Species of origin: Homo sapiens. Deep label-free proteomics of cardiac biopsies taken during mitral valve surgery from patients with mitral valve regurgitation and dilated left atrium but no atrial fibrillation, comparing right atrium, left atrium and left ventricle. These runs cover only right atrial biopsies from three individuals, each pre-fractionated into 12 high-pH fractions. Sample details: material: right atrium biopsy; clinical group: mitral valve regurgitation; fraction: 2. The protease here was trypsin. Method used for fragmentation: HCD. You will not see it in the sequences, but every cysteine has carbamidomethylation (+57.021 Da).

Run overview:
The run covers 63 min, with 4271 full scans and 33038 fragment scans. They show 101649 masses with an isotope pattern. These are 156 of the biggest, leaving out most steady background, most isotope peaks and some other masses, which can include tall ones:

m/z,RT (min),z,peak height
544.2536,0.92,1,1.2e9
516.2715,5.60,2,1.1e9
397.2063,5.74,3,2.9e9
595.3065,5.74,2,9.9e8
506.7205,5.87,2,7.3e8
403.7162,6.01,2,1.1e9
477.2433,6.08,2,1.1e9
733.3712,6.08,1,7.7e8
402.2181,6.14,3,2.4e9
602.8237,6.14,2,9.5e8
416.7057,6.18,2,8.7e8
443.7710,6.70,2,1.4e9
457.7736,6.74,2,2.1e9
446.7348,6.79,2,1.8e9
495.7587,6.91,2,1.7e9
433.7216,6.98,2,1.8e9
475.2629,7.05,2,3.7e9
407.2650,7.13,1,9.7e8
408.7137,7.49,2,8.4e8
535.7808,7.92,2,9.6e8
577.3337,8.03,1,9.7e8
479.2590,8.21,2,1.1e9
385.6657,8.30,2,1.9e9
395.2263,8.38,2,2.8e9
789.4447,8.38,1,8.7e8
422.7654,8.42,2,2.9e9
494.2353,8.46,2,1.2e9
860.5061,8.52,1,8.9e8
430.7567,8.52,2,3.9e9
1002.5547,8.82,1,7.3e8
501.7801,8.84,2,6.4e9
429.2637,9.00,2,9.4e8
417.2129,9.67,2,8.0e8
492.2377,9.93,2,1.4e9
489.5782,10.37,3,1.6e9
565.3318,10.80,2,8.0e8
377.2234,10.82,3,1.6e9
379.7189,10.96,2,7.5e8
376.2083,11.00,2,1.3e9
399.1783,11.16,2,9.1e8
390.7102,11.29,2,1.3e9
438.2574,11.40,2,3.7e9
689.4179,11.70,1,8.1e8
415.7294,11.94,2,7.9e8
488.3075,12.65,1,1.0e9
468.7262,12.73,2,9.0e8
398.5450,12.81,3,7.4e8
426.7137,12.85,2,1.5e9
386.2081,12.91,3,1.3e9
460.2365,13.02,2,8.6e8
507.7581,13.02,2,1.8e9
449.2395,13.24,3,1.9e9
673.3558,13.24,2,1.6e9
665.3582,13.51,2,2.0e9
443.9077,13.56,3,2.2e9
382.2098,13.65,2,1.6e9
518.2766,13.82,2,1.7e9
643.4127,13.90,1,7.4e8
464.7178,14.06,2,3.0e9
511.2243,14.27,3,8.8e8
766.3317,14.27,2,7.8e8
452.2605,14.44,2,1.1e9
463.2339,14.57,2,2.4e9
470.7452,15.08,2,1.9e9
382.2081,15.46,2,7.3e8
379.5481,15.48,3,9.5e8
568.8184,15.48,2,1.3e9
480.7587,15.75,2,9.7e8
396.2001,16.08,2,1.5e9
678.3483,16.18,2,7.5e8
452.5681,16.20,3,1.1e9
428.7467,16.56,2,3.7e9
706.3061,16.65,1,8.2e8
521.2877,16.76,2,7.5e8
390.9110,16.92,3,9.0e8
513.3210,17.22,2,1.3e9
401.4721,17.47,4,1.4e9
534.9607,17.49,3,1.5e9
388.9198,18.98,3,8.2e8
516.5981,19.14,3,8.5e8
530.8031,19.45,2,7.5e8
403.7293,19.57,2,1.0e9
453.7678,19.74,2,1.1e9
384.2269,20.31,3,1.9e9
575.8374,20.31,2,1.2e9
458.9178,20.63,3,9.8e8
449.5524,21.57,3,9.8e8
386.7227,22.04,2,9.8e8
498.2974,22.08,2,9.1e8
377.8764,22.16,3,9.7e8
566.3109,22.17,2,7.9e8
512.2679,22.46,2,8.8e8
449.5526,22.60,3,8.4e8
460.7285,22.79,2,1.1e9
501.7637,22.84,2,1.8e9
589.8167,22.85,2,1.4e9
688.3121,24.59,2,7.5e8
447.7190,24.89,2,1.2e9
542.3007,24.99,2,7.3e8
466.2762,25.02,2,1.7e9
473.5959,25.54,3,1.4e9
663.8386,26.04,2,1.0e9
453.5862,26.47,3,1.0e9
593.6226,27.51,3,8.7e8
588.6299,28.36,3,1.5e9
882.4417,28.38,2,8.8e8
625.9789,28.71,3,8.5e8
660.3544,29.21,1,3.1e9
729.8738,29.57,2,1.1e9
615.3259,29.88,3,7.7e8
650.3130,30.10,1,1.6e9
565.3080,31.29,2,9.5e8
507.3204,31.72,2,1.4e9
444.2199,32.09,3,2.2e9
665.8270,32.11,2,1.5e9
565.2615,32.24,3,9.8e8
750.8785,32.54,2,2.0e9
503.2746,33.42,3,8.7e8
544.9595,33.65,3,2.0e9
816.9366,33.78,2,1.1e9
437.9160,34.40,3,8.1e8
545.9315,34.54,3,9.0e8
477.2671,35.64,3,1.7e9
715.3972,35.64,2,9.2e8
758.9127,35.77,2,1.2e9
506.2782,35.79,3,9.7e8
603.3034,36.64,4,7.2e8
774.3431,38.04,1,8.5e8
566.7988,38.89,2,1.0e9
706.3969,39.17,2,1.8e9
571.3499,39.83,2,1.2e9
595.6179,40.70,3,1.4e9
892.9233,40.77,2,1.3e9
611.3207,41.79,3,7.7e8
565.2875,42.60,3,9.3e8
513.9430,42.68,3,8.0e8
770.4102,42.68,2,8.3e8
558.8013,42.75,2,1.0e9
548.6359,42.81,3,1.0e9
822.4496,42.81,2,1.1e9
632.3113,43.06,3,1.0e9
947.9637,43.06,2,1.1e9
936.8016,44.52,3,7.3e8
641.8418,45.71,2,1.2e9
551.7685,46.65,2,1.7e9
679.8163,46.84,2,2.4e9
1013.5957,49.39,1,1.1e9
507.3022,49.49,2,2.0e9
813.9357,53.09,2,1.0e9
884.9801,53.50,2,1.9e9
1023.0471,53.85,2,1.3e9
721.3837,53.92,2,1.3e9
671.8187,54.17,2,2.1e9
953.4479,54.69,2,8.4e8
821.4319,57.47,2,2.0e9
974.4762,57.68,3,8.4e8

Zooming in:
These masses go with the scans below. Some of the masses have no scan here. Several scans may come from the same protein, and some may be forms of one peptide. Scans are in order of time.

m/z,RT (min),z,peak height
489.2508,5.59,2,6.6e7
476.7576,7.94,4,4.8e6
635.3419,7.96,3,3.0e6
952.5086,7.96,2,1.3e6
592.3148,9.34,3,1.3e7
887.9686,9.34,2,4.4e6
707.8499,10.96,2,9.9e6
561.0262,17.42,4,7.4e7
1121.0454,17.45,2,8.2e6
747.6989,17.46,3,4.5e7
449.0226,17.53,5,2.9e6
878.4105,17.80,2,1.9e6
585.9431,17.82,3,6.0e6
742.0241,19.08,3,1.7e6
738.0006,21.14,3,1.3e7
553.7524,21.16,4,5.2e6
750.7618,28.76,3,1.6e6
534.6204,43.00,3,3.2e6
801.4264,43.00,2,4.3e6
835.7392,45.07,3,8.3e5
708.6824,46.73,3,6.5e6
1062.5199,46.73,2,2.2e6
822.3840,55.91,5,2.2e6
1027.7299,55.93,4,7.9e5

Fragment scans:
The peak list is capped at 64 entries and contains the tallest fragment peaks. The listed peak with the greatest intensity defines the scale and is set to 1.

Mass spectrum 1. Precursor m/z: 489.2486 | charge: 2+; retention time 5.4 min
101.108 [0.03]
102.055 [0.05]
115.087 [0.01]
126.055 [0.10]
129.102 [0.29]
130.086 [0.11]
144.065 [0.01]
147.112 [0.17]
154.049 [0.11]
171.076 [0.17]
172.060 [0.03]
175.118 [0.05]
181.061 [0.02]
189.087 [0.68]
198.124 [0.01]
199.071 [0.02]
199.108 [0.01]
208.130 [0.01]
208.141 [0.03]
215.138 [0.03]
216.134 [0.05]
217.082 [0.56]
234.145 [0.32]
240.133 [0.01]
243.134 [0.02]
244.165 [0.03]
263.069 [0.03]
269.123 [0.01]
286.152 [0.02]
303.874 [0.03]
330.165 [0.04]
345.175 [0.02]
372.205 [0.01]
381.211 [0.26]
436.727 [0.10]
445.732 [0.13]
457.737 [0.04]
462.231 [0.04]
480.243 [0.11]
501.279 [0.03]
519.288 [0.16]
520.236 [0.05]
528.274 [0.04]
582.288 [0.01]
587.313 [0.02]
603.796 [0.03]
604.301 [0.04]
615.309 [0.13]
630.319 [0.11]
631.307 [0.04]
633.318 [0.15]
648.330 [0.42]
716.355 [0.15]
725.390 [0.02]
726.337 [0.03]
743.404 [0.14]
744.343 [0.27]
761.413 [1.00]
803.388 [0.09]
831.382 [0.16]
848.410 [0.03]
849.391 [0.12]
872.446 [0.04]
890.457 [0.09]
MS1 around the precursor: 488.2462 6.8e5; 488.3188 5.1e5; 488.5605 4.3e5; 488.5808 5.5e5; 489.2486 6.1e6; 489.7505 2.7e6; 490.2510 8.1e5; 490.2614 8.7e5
Annotation:
- 147.112: y1 +K
- 234.145: y2 +S
- 519.288: y4 +RE
- 648.330: y5 +E
- 761.413: y6 +L
- 381.211: y6^2+
- 890.457: y7 +E
- 445.732: y7^2+
- 217.082: b2 +SE
- 330.165: b3 +L
- 615.309: b5 +ER
- 831.382: b7 +ES
- 129.102: y1-18
- 130.086: y1-17
- 216.134: y2-18
- 345.175: y3-18
- 501.279: y4-18
- 630.319: y5-18
- 631.307: y5-17
- 743.404: y6-18
- 372.205: y6-18^2+
- 872.446: y7-18
- 436.727: y7-18^2+
- 199.071: b2-18
- 726.337: b6-18
- 189.087: a2
- 587.313: a5
- 803.388: a7
- 480.243: parent-18^2+
- 215.138: int(EL-28)
- 243.134: int(EL)
- 286.152: int(ER)
- 528.274: int(ELER)
- 101.108: imm K
- 102.055: imm E
First choice: SELERESK
Certainty: 99%
Alternative assignments: none
Protein: Sorting nexin-3 (SNX3, O60493)

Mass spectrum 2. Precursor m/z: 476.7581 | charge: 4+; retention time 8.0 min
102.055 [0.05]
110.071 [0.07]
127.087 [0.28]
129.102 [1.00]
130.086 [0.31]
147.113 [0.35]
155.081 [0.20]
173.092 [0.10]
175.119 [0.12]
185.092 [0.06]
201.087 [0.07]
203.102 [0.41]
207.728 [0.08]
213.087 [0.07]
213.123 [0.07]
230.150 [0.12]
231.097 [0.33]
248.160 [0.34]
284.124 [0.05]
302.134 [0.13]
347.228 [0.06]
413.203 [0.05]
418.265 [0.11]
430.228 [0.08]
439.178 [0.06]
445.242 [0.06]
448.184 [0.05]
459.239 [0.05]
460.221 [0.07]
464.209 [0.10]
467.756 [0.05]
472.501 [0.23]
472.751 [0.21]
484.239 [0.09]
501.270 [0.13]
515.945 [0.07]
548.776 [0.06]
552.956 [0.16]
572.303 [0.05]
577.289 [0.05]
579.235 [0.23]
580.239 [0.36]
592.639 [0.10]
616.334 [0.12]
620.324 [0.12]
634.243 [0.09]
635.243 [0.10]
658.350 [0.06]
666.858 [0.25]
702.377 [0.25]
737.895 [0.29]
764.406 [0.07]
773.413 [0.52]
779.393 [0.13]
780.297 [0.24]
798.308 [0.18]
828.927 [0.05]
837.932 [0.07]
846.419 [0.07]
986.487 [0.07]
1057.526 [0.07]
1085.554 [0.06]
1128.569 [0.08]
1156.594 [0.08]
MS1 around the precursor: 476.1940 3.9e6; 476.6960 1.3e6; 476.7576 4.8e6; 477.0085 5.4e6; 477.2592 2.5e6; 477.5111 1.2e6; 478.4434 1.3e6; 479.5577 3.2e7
Annotation:
- 147.113: y1 +K
- 248.160: y2 +T
- 347.228: y3 +V
- 418.265: y4 +A
- 620.324: y6 +SN[Deamidated]
- 846.419: y8 +PE
- 616.334: y11^2+ +TRK
- 666.858: y12^2+ +T
- 702.377: y13^2+ +A
- 737.895: y14^2+ +A
- 773.413: y15^2+ +A
- 515.945: y15^3+
- 837.932: y16^2+ +E
- 592.639: y17^3+ +T
- 230.150: b2 +KT
- 430.228: b4 +EA
- 501.270: b5 +A
- 572.303: b6 +A
- 779.393: b15^2+
- 828.927: b16^2+ +V
- 552.956: b16^3+
- 129.102: y1-18
- 130.086: y1-17
- 658.350: y12-17^2+
- 764.406: y15-18^2+
- 213.123: b2-17
- 413.203: b4-17
- 484.239: b5-17
- 472.501: parent-17^4+
- 155.081: int(AT-18)
- 173.092: int(AT)
- 185.092: int(TT-18)
- 201.087: int(EA)
- 203.102: int(TT)
- 213.087: int(TE-18)
- 231.097: int(TE)
- 284.124: int(TEA-18)
- 302.134: int(TEA)
- 102.055: imm E
- 472.751: parent-17^4+ isotope
First choice: KTEAAATTRKPESN[Deamidated]AVTK
Certainty: 95%
Alternative assignments: none
Protein: Microtubule-associated protein 4 (MAP4, P27816)

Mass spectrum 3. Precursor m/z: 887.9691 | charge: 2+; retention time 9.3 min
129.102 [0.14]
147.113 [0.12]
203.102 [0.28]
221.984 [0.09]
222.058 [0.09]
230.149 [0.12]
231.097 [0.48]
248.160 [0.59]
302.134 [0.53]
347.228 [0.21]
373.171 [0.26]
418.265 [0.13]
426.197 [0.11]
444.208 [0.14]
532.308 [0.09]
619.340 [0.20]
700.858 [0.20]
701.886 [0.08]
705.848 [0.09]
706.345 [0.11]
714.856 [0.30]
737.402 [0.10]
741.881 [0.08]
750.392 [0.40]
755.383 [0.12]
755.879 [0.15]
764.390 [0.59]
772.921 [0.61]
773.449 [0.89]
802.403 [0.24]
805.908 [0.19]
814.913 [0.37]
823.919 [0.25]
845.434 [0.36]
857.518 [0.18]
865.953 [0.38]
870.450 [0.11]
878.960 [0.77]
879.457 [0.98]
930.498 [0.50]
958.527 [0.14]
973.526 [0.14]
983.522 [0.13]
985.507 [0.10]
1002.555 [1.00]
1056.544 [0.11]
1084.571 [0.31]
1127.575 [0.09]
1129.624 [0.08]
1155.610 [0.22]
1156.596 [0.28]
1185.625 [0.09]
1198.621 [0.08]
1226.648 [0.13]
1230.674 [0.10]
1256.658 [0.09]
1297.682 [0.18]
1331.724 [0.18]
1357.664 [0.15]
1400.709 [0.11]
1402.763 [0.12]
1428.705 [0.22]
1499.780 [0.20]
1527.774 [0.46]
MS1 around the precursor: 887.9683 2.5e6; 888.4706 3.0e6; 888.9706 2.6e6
Relative to scan 2, this peptide measures about 129.08 Da lighter. Shared peaks include that scan's y1, y2, y3 and y4. Shifted by that mass, divided by the ion's charge: scan 2's b15^2+ to 714.856 (b14^2+ here), b16^2+ to 764.390 (b15^2+ here).
Annotation:
- 147.113: y1 +K
- 248.160: y2 +T
- 347.228: y3 +V
- 418.265: y4 +A
- 532.308: y5 +N
- 619.340: y6 +S
- 845.434: y8 +PE
- 973.526: y9 +K
- 1129.624: y10 +R
- 1230.674: y11 +T
- 1331.724: y12 +T
- 1402.763: y13 +A
- 701.886: y13^2+
- 737.402: y14^2+ +A
- 772.921: y15^2+ +A
- 231.097: b2 +TE
- 302.134: b3 +A
- 373.171: b4 +A
- 444.208: b5 +A
- 802.403: b8 +TTR
- 930.498: b9 +K
- 1156.596: b11 +PE
- 1357.664: b13 +SN
- 1428.705: b14 +A
- 714.856: b14^2+
- 1527.774: b15 +V
- 764.390: b15^2+
- 814.913: b16^2+ +T
- 129.102: y1-18
- 230.149: y2-18
- 426.197: b5-18
- 705.848: b14-18^2+
- 706.345: b14-17^2+
- 755.383: b15-18^2+
- 755.879: b15-17^2+
- 805.908: b16-18^2+
- 203.102: a2
- 1400.709: a14
- 1499.780: a15
- 878.960: parent-18^2+
- 879.457: parent-17^2+
First choice: TEAAATTRKPESNAVTK
Certainty: 99%
Alternative assignments: none
Protein: Microtubule-associated protein 4 (MAP4, P27816)

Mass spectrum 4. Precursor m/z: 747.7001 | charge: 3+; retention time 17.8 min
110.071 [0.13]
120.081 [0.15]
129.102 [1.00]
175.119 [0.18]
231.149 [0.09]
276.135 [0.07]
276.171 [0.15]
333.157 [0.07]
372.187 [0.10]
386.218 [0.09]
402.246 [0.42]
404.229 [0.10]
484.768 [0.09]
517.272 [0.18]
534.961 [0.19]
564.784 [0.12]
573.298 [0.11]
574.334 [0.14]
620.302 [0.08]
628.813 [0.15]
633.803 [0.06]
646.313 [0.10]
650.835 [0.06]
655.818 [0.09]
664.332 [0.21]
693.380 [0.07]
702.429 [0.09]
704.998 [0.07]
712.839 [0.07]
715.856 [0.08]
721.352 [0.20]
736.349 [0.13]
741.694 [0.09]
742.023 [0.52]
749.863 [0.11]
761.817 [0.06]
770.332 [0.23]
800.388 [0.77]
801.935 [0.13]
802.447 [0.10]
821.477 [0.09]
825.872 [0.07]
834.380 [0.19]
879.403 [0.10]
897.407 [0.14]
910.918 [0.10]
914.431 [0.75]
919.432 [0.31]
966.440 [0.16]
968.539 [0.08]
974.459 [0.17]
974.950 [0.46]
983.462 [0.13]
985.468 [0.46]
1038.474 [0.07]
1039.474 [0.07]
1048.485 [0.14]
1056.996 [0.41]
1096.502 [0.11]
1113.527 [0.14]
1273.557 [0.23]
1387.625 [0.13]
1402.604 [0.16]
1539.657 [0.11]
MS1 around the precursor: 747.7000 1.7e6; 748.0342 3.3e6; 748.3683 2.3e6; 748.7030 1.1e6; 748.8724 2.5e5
Annotation:
- 175.119: y1 +R
- 402.246: y3 +LN
- 517.272: y4 +D
- 646.313: y5 +E
- 372.187: y6^2+ +P
- 800.388: y7 +G
- 914.431: y8 +N
- 985.468: y9 +A
- 1113.527: y10 +Q
- 1273.557: y11 +C
- 1402.604: y12 +E
- 1539.657: y13 +H
- 770.332: y13^2+
- 834.380: y14^2+ +K
- 919.432: y16^2+ +GI
- 983.462: y17^2+ +Q
- 1056.996: y18^2+ +F
- 704.998: y18^3+
- 276.171: b2 +KF
- 404.229: b3 +Q
- 574.334: b5 +GI
- 702.429: b6 +K
- 484.768: b8^2+ +HE
- 564.784: b9^2+ +C
- 628.813: b10^2+ +Q
- 664.332: b11^2+ +A
- 721.352: b12^2+ +N
- 749.863: b13^2+ +G
- 897.407: y8-17
- 1096.502: y10-17
- 761.817: y13-17^2+
- 825.872: y14-17^2+
- 910.918: y16-17^2+
- 974.459: y17-18^2+
- 974.950: y17-17^2+
- 1048.485: y18-17^2+
- 386.218: b3-18
- 821.477: b7-18
- 620.302: b10-17^2+
- 655.818: b11-17^2+
- 712.839: b12-17^2+
- 741.694: parent-18^3+
- 742.023: parent-17^3+
- 276.135: int(FQ)
- 333.157: int(FQG)
- 110.071: imm H
- 120.081: imm F
First choice: KFQGIKHECQANGPEDLNR
Certainty: 99%
Alternative assignments: none
Protein: Destrin (DSTN, P60981)

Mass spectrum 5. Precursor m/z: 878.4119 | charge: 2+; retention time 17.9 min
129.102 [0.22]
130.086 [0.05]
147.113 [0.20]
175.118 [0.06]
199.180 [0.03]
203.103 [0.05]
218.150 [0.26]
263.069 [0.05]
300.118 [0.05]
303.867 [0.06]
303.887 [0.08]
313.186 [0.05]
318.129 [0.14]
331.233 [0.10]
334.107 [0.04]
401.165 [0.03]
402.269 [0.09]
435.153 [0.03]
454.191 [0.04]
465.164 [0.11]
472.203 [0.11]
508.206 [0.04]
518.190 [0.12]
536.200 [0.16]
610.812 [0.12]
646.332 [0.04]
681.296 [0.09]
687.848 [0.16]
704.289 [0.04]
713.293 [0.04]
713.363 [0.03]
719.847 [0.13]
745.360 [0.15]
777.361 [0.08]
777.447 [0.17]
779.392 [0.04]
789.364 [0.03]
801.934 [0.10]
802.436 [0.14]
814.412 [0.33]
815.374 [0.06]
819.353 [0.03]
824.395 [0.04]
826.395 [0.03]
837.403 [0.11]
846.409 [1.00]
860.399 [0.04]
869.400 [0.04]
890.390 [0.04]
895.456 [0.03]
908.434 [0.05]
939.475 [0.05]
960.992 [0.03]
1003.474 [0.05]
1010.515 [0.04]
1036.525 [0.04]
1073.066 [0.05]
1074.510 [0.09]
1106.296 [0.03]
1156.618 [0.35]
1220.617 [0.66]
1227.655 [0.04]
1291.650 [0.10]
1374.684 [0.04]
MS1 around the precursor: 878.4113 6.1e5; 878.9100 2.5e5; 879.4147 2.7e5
Annotation:
- 147.113: y1 +K
- 218.150: y2 +A
- 331.233: y3 +L
- 402.269: y4 +A
- 779.392: y7 +TEM[Oxidation]
- 908.434: y8 +E
- 1036.525: y9 +K
- 1220.617: y11 +PS
- 610.812: y11^2+
- 1291.650: y12 +A
- 646.332: y12^2+
- 719.847: y13^2+ +M[Oxidation]
- 777.361: y14^2+ +D
- 203.103: b2 +TT
- 318.129: b3 +D
- 465.164: b4 +M[Oxidation]
- 536.200: b5 +A
- 713.293: b13^2+
- 129.102: y1-18
- 130.086: y1-17
- 1156.618: y11-64
- 1227.655: y12-64
- 1374.684: y13-64
- 687.848: y13-64^2+
- 745.360: y14-64^2+
- 300.118: b3-18
- 401.165: b4-64
- 472.203: b5-64
- 518.190: b5-18
- 704.289: b13-18^2+
- 508.206: a5
- 846.409: parent-64^2+
- 869.400: parent-18^2+
- 313.186: int(PSK)
- 334.107: int(DM[Oxidation]A)
- 435.153: int(TDM[Oxidation]A)
First choice: TTDM[Oxidation]APSKETEM[Oxidation]ALAK
Certainty: 99%
Alternative assignments: none
Protein: Microtubule-associated protein 4 (MAP4, P27816)

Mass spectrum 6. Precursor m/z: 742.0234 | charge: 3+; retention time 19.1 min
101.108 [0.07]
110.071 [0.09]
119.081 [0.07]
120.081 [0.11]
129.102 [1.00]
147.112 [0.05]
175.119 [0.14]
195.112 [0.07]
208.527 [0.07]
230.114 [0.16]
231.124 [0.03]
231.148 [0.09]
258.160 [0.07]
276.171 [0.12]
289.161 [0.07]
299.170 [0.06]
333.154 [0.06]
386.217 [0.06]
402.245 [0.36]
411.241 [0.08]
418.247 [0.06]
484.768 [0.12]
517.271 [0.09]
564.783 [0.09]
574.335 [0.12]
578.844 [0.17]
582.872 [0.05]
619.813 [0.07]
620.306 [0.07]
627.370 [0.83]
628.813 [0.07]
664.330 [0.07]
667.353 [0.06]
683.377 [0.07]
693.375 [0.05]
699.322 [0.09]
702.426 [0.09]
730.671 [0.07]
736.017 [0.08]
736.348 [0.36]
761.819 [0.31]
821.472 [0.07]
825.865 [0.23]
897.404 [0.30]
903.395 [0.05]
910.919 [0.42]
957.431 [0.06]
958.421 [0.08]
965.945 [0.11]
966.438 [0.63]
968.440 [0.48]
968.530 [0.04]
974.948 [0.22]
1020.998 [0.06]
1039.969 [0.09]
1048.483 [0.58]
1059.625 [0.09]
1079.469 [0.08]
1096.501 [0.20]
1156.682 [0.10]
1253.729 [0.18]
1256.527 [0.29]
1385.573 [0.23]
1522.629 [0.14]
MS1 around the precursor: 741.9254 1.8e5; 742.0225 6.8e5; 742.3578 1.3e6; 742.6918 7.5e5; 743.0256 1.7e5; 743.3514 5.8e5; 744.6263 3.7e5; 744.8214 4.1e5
Compared with scan 4, the neutral mass is about 17.03 Da lighter. Recurring here: scan 4's b6, b8^2+, b9^2+, b10^2+, b11^2+, y1, y3 and y4. Moved by the same mass: that scan's y8 to 897.404, y9 to 968.440, y10 to 1096.501, y11 to 1256.527, y12 to 1385.573.
Annotation:
- 175.119: y1 +R
- 289.161: y2 +N
- 402.245: y3 +L
- 517.271: y4 +D
- 897.404: y8
- 968.440: y9 +A
- 1096.501: y10 +Q
- 1256.527: y11 +C
- 1385.573: y12 +E
- 1522.629: y13 +H
- 761.819: y13^2+
- 825.865: y14^2+ +K
- 910.919: y16^2+ +GI
- 974.948: y17^2+ +Q
- 1048.483: y18^2+ +F
- 699.322: y18^3+
- 276.171: b2 +KF
- 574.335: b5 +QGI
- 702.426: b6 +K
- 968.530: b8 +HE
- 484.768: b8^2+
- 564.783: b9^2+ +C
- 628.813: b10^2+ +Q
- 664.330: b11^2+ +A
- 1079.469: y10-17
- 965.945: y17-18^2+
- 966.438: y17-17^2+
- 1039.969: y18-17^2+
- 258.160: b2-18
- 386.217: b3-18
- 821.472: b7-18
- 411.241: b7-18^2+
- 619.813: b10-18^2+
- 620.306: b10-17^2+
- 903.395: b16-17^2+
- 101.108: a1
- 736.017: parent-18^3+
- 736.348: parent-17^3+
- 299.170: int(QGI)
- 333.154: int(FQG)
- 110.071: imm H
- 120.081: imm F
First choice: KFQGIKHECQAN[Ammonia-loss]GPEDLNR
Certainty: 70%
Alternative assignments: none
Protein: Destrin (DSTN, P60981), if the peptide is right

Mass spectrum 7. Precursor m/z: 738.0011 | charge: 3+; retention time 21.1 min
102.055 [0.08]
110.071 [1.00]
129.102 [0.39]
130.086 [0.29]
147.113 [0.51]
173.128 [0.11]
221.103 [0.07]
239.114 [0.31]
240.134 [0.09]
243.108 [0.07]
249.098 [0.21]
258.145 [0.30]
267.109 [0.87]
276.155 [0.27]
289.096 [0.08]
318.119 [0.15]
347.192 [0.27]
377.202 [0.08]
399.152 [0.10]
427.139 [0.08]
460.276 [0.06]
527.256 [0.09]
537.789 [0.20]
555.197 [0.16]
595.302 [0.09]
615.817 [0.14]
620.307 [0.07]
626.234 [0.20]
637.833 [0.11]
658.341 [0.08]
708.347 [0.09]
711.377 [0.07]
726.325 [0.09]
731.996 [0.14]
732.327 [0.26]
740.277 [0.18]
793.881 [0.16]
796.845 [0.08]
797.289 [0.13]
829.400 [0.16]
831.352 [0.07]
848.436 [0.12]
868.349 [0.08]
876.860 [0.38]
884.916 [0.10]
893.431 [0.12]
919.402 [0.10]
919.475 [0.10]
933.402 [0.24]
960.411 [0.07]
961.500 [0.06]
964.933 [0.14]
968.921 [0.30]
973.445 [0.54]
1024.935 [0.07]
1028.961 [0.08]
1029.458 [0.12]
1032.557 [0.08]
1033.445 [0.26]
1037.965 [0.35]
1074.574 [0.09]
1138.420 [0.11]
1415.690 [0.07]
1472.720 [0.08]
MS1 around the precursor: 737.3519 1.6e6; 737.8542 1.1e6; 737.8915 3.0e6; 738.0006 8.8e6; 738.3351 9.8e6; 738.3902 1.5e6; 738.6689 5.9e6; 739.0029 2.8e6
Annotation:
- 147.113: y1 +K
- 276.155: y2 +E
- 347.192: y3 +A
- 460.276: y4 +I
- 620.307: y5 +C
- 1074.574: y9
- 537.789: y9^2+
- 595.302: y10^2+ +D
- 1415.690: y12 +PE
- 708.347: y12^2+
- 1472.720: y13 +G
- 793.881: y14^2+ +N
- 829.400: y15^2+ +A
- 893.431: y16^2+ +Q
- 973.445: y17^2+ +C
- 1037.965: y18^2+ +E
- 267.109: b2 +HE
- 427.139: b3 +C
- 555.197: b4 +Q
- 626.234: b5 +A
- 740.277: b6 +N
- 399.152: b7^2+ +G
- 1138.420: b10 +PED
- 796.845: b14^2+
- 876.860: b15^2+ +C
- 933.402: b16^2+ +I
- 968.921: b17^2+ +A
- 1033.445: b18^2+ +E
- 129.102: y1-18
- 130.086: y1-17
- 258.145: y2-18
- 884.916: y16-17^2+
- 964.933: y17-17^2+
- 1028.961: y18-18^2+
- 1029.458: y18-17^2+
- 249.098: b2-18
- 868.349: b15-17^2+
- 960.411: b17-17^2+
- 1024.935: b18-17^2+
- 239.114: a2
- 731.996: parent-18^3+
- 732.327: parent-17^3+
- 243.108: int(ANG)
- 289.096: int(CQ)
- 102.055: imm E
- 110.071: imm H
First choice: HECQANGPEDLNRACIAEK
Certainty: 99%
Alternative assignments: none
Protein: Destrin (DSTN, P60981)
Apparently also in the isolation window: TVNQLAHALHQDK, charge 2, m/z 737.89; its peaks: y4 527.256, y6 711.377, y7 848.436, y8 919.475, y9 1032.557

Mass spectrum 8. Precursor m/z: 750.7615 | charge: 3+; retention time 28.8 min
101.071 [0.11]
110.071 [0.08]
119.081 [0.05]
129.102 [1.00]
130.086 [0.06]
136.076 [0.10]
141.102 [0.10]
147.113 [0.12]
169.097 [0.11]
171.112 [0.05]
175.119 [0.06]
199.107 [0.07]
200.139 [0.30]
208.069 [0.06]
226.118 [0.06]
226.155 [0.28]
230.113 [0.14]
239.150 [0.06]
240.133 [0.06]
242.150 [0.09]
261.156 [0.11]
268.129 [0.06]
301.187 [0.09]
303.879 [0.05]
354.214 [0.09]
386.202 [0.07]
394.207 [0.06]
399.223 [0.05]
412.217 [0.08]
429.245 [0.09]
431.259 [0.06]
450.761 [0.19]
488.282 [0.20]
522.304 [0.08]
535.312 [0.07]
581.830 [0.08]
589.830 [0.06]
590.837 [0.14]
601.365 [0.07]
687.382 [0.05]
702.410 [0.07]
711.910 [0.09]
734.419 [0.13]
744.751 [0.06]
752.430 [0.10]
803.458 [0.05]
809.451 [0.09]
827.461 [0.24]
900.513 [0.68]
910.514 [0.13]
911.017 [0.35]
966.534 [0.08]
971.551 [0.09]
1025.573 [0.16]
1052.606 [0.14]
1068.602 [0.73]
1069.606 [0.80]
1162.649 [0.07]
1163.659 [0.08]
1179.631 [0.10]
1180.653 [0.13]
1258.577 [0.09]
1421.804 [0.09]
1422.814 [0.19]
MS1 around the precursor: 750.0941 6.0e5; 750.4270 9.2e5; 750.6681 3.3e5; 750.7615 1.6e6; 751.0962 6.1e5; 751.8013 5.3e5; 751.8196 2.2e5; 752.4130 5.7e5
Annotation:
- 147.113: y1 +K
- 261.156: y2 +N
- 431.259: y4 +GL
- 488.282: y5 +G
- 601.365: y6 +I
- 702.410: y7 +T
- 803.458: y8 +T
- 900.513: y9 +P
- 450.761: y9^2+
- 971.551: y10 +A
- 1068.602: y11 +P
- 1421.804: y14 +PKQ
- 910.514: y18^2+
- 200.139: b2 +AK
- 301.187: b3 +T
- 429.245: b4 +Q
- 827.461: b8
- 1052.606: b10 +PK
- 590.837: b11^2+ +Q
- 129.102: y1-18
- 130.086: y1-17
- 1179.631: y12-17
- 589.830: y12-18^2+
- 412.217: b4-17
- 809.451: b8-18
- 1162.649: b11-18
- 581.830: b11-18^2+
- 141.102: int(PA-28)
- 169.097: int(PA)
- 171.112: int(IG)
- 199.107: int(PT)
- 226.118: int(QP)
- 226.155: int(PK)
- 230.113: int(TQ)
- 354.214: int(PKQ)
- 394.207: int(QPAP)
- 399.223: int(PTSL)
- 522.304: int(PKQPA)
- 101.071: imm Q
- 911.017: y18^2+ isotope
- 1069.606: y11 isotope
- 1163.659: b11-18 isotope
- 1422.814: y14 isotope
First choice: AKTQPTSLPKQPAPTTIGGLNK via the M+2 peak
Certainty: 99%
Alternative assignments: none
Protein: Microtubule-associated protein 4 (MAP4, P27816)

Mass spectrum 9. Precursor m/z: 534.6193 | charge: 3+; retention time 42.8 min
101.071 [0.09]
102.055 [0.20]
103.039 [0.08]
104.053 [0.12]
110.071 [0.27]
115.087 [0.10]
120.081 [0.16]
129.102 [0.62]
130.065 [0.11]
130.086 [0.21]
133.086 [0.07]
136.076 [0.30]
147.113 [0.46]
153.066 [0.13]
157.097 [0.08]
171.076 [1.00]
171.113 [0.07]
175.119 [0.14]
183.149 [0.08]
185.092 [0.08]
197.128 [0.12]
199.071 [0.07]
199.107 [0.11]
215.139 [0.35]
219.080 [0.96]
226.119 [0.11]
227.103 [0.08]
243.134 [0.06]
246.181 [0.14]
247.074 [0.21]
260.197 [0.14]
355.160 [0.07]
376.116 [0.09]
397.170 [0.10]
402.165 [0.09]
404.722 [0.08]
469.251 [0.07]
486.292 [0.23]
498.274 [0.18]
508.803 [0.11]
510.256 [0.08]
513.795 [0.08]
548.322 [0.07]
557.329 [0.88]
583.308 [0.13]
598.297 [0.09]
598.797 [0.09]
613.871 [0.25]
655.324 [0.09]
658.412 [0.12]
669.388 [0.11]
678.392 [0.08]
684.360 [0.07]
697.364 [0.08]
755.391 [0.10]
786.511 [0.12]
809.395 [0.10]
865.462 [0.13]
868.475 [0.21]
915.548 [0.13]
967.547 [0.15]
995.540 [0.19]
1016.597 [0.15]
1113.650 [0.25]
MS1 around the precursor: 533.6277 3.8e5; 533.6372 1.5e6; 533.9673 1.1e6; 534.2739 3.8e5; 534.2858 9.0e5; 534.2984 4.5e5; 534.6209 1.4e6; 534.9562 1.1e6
Annotation:
- 147.113: y1 +K
- 246.181: y2 +V
- 658.412: y6
- 786.511: y7 +K
- 915.548: y8 +E
- 1016.597: y9 +T
- 508.803: y9^2+
- 1113.650: y10 +P
- 557.329: y10^2+
- 613.871: y11^2+ +L
- 678.392: y12^2+ +E
- 247.074: b2 +DM
- 376.116: b3 +E
- 129.102: y1-18
- 130.086: y1-17
- 548.322: y10-18^2+
- 669.388: y12-18^2+
- 219.080: a2
- 684.360: int(PTEKEV)
- 102.055: imm E
- 104.053: imm M
First choice: DMELPTEKEVALVK
Certainty: 99%
Alternative assignments: none
Protein: Microtubule-associated protein 4 (MAP4, P27816)

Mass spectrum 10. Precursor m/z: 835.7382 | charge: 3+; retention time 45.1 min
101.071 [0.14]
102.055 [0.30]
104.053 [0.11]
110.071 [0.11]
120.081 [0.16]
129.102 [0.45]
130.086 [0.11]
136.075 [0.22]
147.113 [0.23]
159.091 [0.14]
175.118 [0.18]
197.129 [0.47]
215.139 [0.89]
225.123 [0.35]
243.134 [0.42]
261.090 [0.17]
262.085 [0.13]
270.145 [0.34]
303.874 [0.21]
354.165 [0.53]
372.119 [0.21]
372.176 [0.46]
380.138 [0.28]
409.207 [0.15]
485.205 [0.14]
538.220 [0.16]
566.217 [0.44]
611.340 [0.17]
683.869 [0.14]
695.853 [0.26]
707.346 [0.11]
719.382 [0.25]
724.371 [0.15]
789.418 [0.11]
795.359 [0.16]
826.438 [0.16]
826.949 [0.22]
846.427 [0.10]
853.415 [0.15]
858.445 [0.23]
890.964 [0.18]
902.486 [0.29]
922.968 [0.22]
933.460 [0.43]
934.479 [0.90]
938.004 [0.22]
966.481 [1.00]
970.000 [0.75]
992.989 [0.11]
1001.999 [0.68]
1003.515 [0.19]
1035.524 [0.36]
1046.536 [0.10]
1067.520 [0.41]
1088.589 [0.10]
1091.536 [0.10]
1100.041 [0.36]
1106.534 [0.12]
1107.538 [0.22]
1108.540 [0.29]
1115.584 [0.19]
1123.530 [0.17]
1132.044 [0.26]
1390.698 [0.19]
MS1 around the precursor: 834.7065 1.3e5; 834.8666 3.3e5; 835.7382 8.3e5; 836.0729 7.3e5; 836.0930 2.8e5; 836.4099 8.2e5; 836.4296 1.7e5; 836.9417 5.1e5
Annotation:
- 147.113: y1 +K
- 724.371: y6
- 853.415: y7 +E
- 858.445: y15^2+
- 922.968: y16^2+ +E
- 1001.999: y18^2+ +AS
- 1067.520: y19^2+ +M
- 1132.044: y20^2+ +E
- 243.134: b2 +EI
- 372.176: b3 +E
- 129.102: y1-18
- 130.086: y1-17
- 707.346: y6-17
- 789.418: y7-64
- 890.964: y16-64^2+
- 970.000: y18-64^2+
- 992.989: y18-18^2+
- 1035.524: y19-64^2+
- 1100.041: y20-64^2+
- 225.123: b2-18
- 354.165: b3-18
- 485.205: b4-18
- 102.055: a1
- 215.139: a2
- 101.071: imm Q
- 104.053: imm M
First choice: EIEMASEERPPAQALEIM[Oxidation]M[Oxidation]GLK
Certainty: 90%
Alternative assignments: none
Protein: Microtubule-associated protein 4 (MAP4, P27816)

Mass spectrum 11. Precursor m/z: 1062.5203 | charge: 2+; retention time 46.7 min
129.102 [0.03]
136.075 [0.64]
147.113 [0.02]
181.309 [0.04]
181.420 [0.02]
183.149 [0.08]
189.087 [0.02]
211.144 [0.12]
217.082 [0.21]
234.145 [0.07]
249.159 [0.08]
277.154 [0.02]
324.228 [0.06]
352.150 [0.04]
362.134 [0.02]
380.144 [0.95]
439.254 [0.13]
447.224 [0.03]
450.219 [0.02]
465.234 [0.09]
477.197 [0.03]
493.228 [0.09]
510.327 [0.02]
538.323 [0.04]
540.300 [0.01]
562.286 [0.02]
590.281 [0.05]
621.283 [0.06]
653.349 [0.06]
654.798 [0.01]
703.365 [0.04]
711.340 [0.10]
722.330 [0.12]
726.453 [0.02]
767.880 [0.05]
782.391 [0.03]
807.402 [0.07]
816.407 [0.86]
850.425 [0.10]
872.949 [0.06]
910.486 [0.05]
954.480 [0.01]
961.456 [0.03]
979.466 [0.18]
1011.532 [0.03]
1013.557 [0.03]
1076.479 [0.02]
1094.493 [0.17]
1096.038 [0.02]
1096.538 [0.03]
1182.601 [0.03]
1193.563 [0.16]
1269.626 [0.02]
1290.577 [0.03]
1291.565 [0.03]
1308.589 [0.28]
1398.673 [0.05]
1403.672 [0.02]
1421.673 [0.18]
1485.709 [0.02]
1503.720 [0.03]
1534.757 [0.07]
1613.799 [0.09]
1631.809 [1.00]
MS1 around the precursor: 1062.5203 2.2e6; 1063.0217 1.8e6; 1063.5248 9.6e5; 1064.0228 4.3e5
Annotation:
- 147.113: y1 +K
- 234.145: y2 +S
- 450.219: y4 +SE
- 621.283: y6 +GN
- 722.330: y7 +T
- 850.425: y8 +K
- 979.466: y9 +E
- 1094.493: y10 +D
- 1193.563: y11 +V
- 1308.589: y12 +D
- 654.798: y12^2+
- 1421.673: y13 +L
- 711.340: y13^2+
- 1534.757: y14 +L
- 767.880: y14^2+
- 1631.809: y15 +P
- 816.407: y15^2+
- 872.949: y16^2+ +I
- 954.480: y17^2+ +Y
- 217.082: b2 +TD
- 380.144: b3 +Y
- 493.228: b4 +I
- 590.281: b5 +P
- 703.365: b6 +L
- 129.102: y1-18
- 961.456: y9-18
- 1076.479: y10-18
- 1290.577: y12-18
- 1291.565: y12-17
- 1403.672: y13-18
- 1613.799: y15-18
- 807.402: y15-18^2+
- 362.134: b3-18
- 189.087: a2
- 352.150: a3
- 465.234: a4
- 562.286: a5
- 183.149: int(IP-28)
- 211.144: int(IP)
- 249.159: int(YI-28)
- 277.154: int(YI)
- 324.228: int(IPL)
- 439.254: int(PLLD)
- 538.323: int(PLLDV)
- 653.349: int(PLLDVD)
- 136.075: imm Y
First choice: TDYIPLLDVDEKTGNSESK
Certainty: 99%
Alternative assignments: none
Protein: Microtubule-associated protein 4 (MAP4, P27816)

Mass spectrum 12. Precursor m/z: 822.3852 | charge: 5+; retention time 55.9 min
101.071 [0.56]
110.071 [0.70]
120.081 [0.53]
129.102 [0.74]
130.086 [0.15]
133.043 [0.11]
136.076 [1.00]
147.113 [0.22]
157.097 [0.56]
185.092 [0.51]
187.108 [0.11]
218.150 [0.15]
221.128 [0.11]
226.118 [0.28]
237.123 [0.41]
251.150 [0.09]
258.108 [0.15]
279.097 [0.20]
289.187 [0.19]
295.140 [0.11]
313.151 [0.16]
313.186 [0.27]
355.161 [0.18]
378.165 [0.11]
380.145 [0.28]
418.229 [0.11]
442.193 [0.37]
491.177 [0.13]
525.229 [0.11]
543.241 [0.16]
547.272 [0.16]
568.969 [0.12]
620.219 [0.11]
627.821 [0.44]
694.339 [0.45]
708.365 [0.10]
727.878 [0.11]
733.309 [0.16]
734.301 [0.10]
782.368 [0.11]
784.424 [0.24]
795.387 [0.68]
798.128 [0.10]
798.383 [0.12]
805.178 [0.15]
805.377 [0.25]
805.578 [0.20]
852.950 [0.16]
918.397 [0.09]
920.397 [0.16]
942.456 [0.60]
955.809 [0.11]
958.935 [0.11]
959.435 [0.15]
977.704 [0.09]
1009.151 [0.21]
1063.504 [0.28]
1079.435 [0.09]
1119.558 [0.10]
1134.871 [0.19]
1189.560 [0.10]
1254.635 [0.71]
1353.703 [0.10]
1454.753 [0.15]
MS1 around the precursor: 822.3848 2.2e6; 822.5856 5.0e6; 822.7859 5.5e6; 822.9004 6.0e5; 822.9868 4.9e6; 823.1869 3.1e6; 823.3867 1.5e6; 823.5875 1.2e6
Annotation:
- 147.113: y1 +K
- 218.150: y2 +A
- 289.187: y3 +A
- 418.229: y4 +E
- 547.272: y5 +E
- 694.339: y6 +F
- 795.387: y7 +T
- 942.456: y8 +F
- 1254.635: y11 +PSK
- 627.821: y11^2+
- 1353.703: y12 +V
- 1454.753: y13 +T
- 727.878: y13^2+
- 784.424: y14^2+ +L
- 852.950: y15^2+ +H
- 568.969: y15^3+
- 708.365: y19^3+
- 1119.558: y20^2+ +D
- 955.809: y25^3+
- 1009.151: y26^3+ +C
- 1063.504: y27^3+ +Y
- 1134.871: y29^3+ +DV
- 185.092: b2 +SP
- 313.151: b3 +Q
- 442.193: b4 +E
- 543.241: b5 +T
- 920.397: b8 +YDV
- 1079.435: b18^2+
- 129.102: y1-18
- 130.086: y1-17
- 295.140: b3-18
- 525.229: b5-18
- 157.097: a2
- 226.118: int(PQ)
- 251.150: int(HL)
- 258.108: int(QE)
- 279.097: int(YD)
- 313.186: int(PSK)
- 355.161: int(PQE)
- 378.165: int(YDV)
- 380.145: int(TYD)
- 734.301: int(PQETYD)
- 101.071: imm Q
- 110.071: imm H
- 120.081: imm F
- 133.043: imm C(cam)
- 136.076: imm Y
First choice: SPQETYDVYCYVDHLDGDVFHLTVPSKFTFEEAAK
Certainty: 99%
Alternative assignments: none
Protein: Versican core protein (VCAN, P13611)

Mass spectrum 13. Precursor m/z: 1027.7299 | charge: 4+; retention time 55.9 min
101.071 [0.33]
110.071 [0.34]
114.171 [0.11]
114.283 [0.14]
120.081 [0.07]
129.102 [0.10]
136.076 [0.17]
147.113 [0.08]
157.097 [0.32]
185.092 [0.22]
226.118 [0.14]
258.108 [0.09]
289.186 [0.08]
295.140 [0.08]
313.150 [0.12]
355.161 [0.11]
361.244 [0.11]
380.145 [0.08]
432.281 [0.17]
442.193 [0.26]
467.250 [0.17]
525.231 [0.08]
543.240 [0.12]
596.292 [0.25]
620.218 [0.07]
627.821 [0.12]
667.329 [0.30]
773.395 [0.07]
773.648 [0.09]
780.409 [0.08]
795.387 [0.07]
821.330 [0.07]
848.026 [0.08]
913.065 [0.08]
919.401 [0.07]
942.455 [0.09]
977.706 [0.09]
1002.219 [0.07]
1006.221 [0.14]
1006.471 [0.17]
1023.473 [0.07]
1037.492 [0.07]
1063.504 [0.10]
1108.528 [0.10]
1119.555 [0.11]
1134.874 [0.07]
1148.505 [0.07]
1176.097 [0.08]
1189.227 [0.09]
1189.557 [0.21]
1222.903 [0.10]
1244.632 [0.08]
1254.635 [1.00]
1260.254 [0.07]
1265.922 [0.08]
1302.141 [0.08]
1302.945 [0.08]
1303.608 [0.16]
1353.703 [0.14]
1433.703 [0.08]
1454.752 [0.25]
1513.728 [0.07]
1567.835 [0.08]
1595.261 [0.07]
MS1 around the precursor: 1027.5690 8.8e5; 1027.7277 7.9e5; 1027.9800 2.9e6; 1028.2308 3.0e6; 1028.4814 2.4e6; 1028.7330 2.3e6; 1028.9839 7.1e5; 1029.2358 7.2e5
Same neutral mass as scan 12, at another charge and at about the same time. The peaks in common include that scan's y8, y11, y11^2+, y12, y13, y20^2+, y27^3+ and y29^3+.
Annotation:
- 147.113: y1 +K
- 289.186: y3 +AA
- 795.387: y7
- 942.455: y8 +F
- 1254.635: y11 +PSK
- 627.821: y11^2+
- 1353.703: y12 +V
- 1454.752: y13 +T
- 1567.835: y14 +L
- 1119.555: y20^2+
- 1176.097: y21^2+ +L
- 1244.632: y22^2+ +H
- 1302.141: y23^2+ +D
- 1063.504: y27^3+
- 1134.874: y29^3+ +DV
- 1189.227: y30^3+ +Y
- 1222.903: y31^3+ +T
- 1265.922: y32^3+ +E
- 185.092: b2 +SP
- 313.150: b3 +Q
- 442.193: b4 +E
- 543.240: b5 +T
- 821.330: b7 +YD
- 129.102: y1-18
- 295.140: b3-18
- 525.231: b5-18
- 157.097: a2
- 1023.473: parent-17^4+
- 226.118: int(PQ)
- 258.108: int(QE)
- 355.161: int(PQE)
- 380.145: int(TYD)
- 101.071: imm Q
- 110.071: imm H
- 120.081: imm F
- 136.076: imm Y
- 1189.557: y30^3+ isotope
First choice: SPQETYDVYCYVDHLDGDVFHLTVPSKFTFEEAAK
Certainty: 99%
Alternative assignments: none
Protein: Versican core protein (VCAN, P13611)

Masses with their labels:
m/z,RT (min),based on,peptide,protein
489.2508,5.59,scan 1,SELERESK,SNX3
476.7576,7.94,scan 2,KTEAAATTRKPESN[Deamidated]AVTK,MAP4
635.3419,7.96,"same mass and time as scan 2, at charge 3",KTEAAATTRKPESN[Deamidated]AVTK,MAP4
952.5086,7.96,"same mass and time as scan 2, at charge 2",KTEAAATTRKPESN[Deamidated]AVTK,MAP4
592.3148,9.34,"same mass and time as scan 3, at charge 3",TEAAATTRKPESNAVTK,MAP4
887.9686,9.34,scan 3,TEAAATTRKPESNAVTK,MAP4
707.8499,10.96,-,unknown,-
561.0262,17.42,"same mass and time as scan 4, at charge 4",KFQGIKHECQANGPEDLNR,DSTN
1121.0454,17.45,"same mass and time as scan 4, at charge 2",KFQGIKHECQANGPEDLNR,DSTN
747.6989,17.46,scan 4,KFQGIKHECQANGPEDLNR,DSTN
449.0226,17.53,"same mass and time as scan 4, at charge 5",KFQGIKHECQANGPEDLNR,DSTN
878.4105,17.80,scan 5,TTDM[Oxidation]APSKETEM[Oxidation]ALAK,MAP4
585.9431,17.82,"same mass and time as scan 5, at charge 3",TTDM[Oxidation]APSKETEM[Oxidation]ALAK,MAP4
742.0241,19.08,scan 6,KFQGIKHECQAN[Ammonia-loss]GPEDLNR (uncertain),"DSTN, if the peptide is right"
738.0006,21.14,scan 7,HECQANGPEDLNRACIAEK,DSTN
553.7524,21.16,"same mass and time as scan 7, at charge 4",HECQANGPEDLNRACIAEK,DSTN
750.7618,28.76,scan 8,AKTQPTSLPKQPAPTTIGGLNK via the M+2 peak,MAP4
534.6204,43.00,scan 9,DMELPTEKEVALVK,MAP4
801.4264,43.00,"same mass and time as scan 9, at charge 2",DMELPTEKEVALVK,MAP4
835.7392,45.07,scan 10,EIEMASEERPPAQALEIM[Oxidation]M[Oxidation]GLK,MAP4
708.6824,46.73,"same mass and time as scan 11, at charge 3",TDYIPLLDVDEKTGNSESK,MAP4
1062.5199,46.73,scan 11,TDYIPLLDVDEKTGNSESK,MAP4
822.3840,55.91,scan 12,SPQETYDVYCYVDHLDGDVFHLTVPSKFTFEEAAK,VCAN
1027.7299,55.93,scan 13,SPQETYDVYCYVDHLDGDVFHLTVPSKFTFEEAAK,VCAN

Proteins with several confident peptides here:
- Scans 2, 3, 5, 8, 9, 10 and 11: 7 peptides of Microtubule-associated protein 4 (MAP4, P27816). These scans cover residues 45-63, 225-262, 305-318, 717-738 and 959-976 of its 1152 residues.
- Scans 4 and 7: 2 peptides of Destrin (DSTN, P60981). These scans cover residues 127-151 of its 165 residues. Scan 6 may belong here too.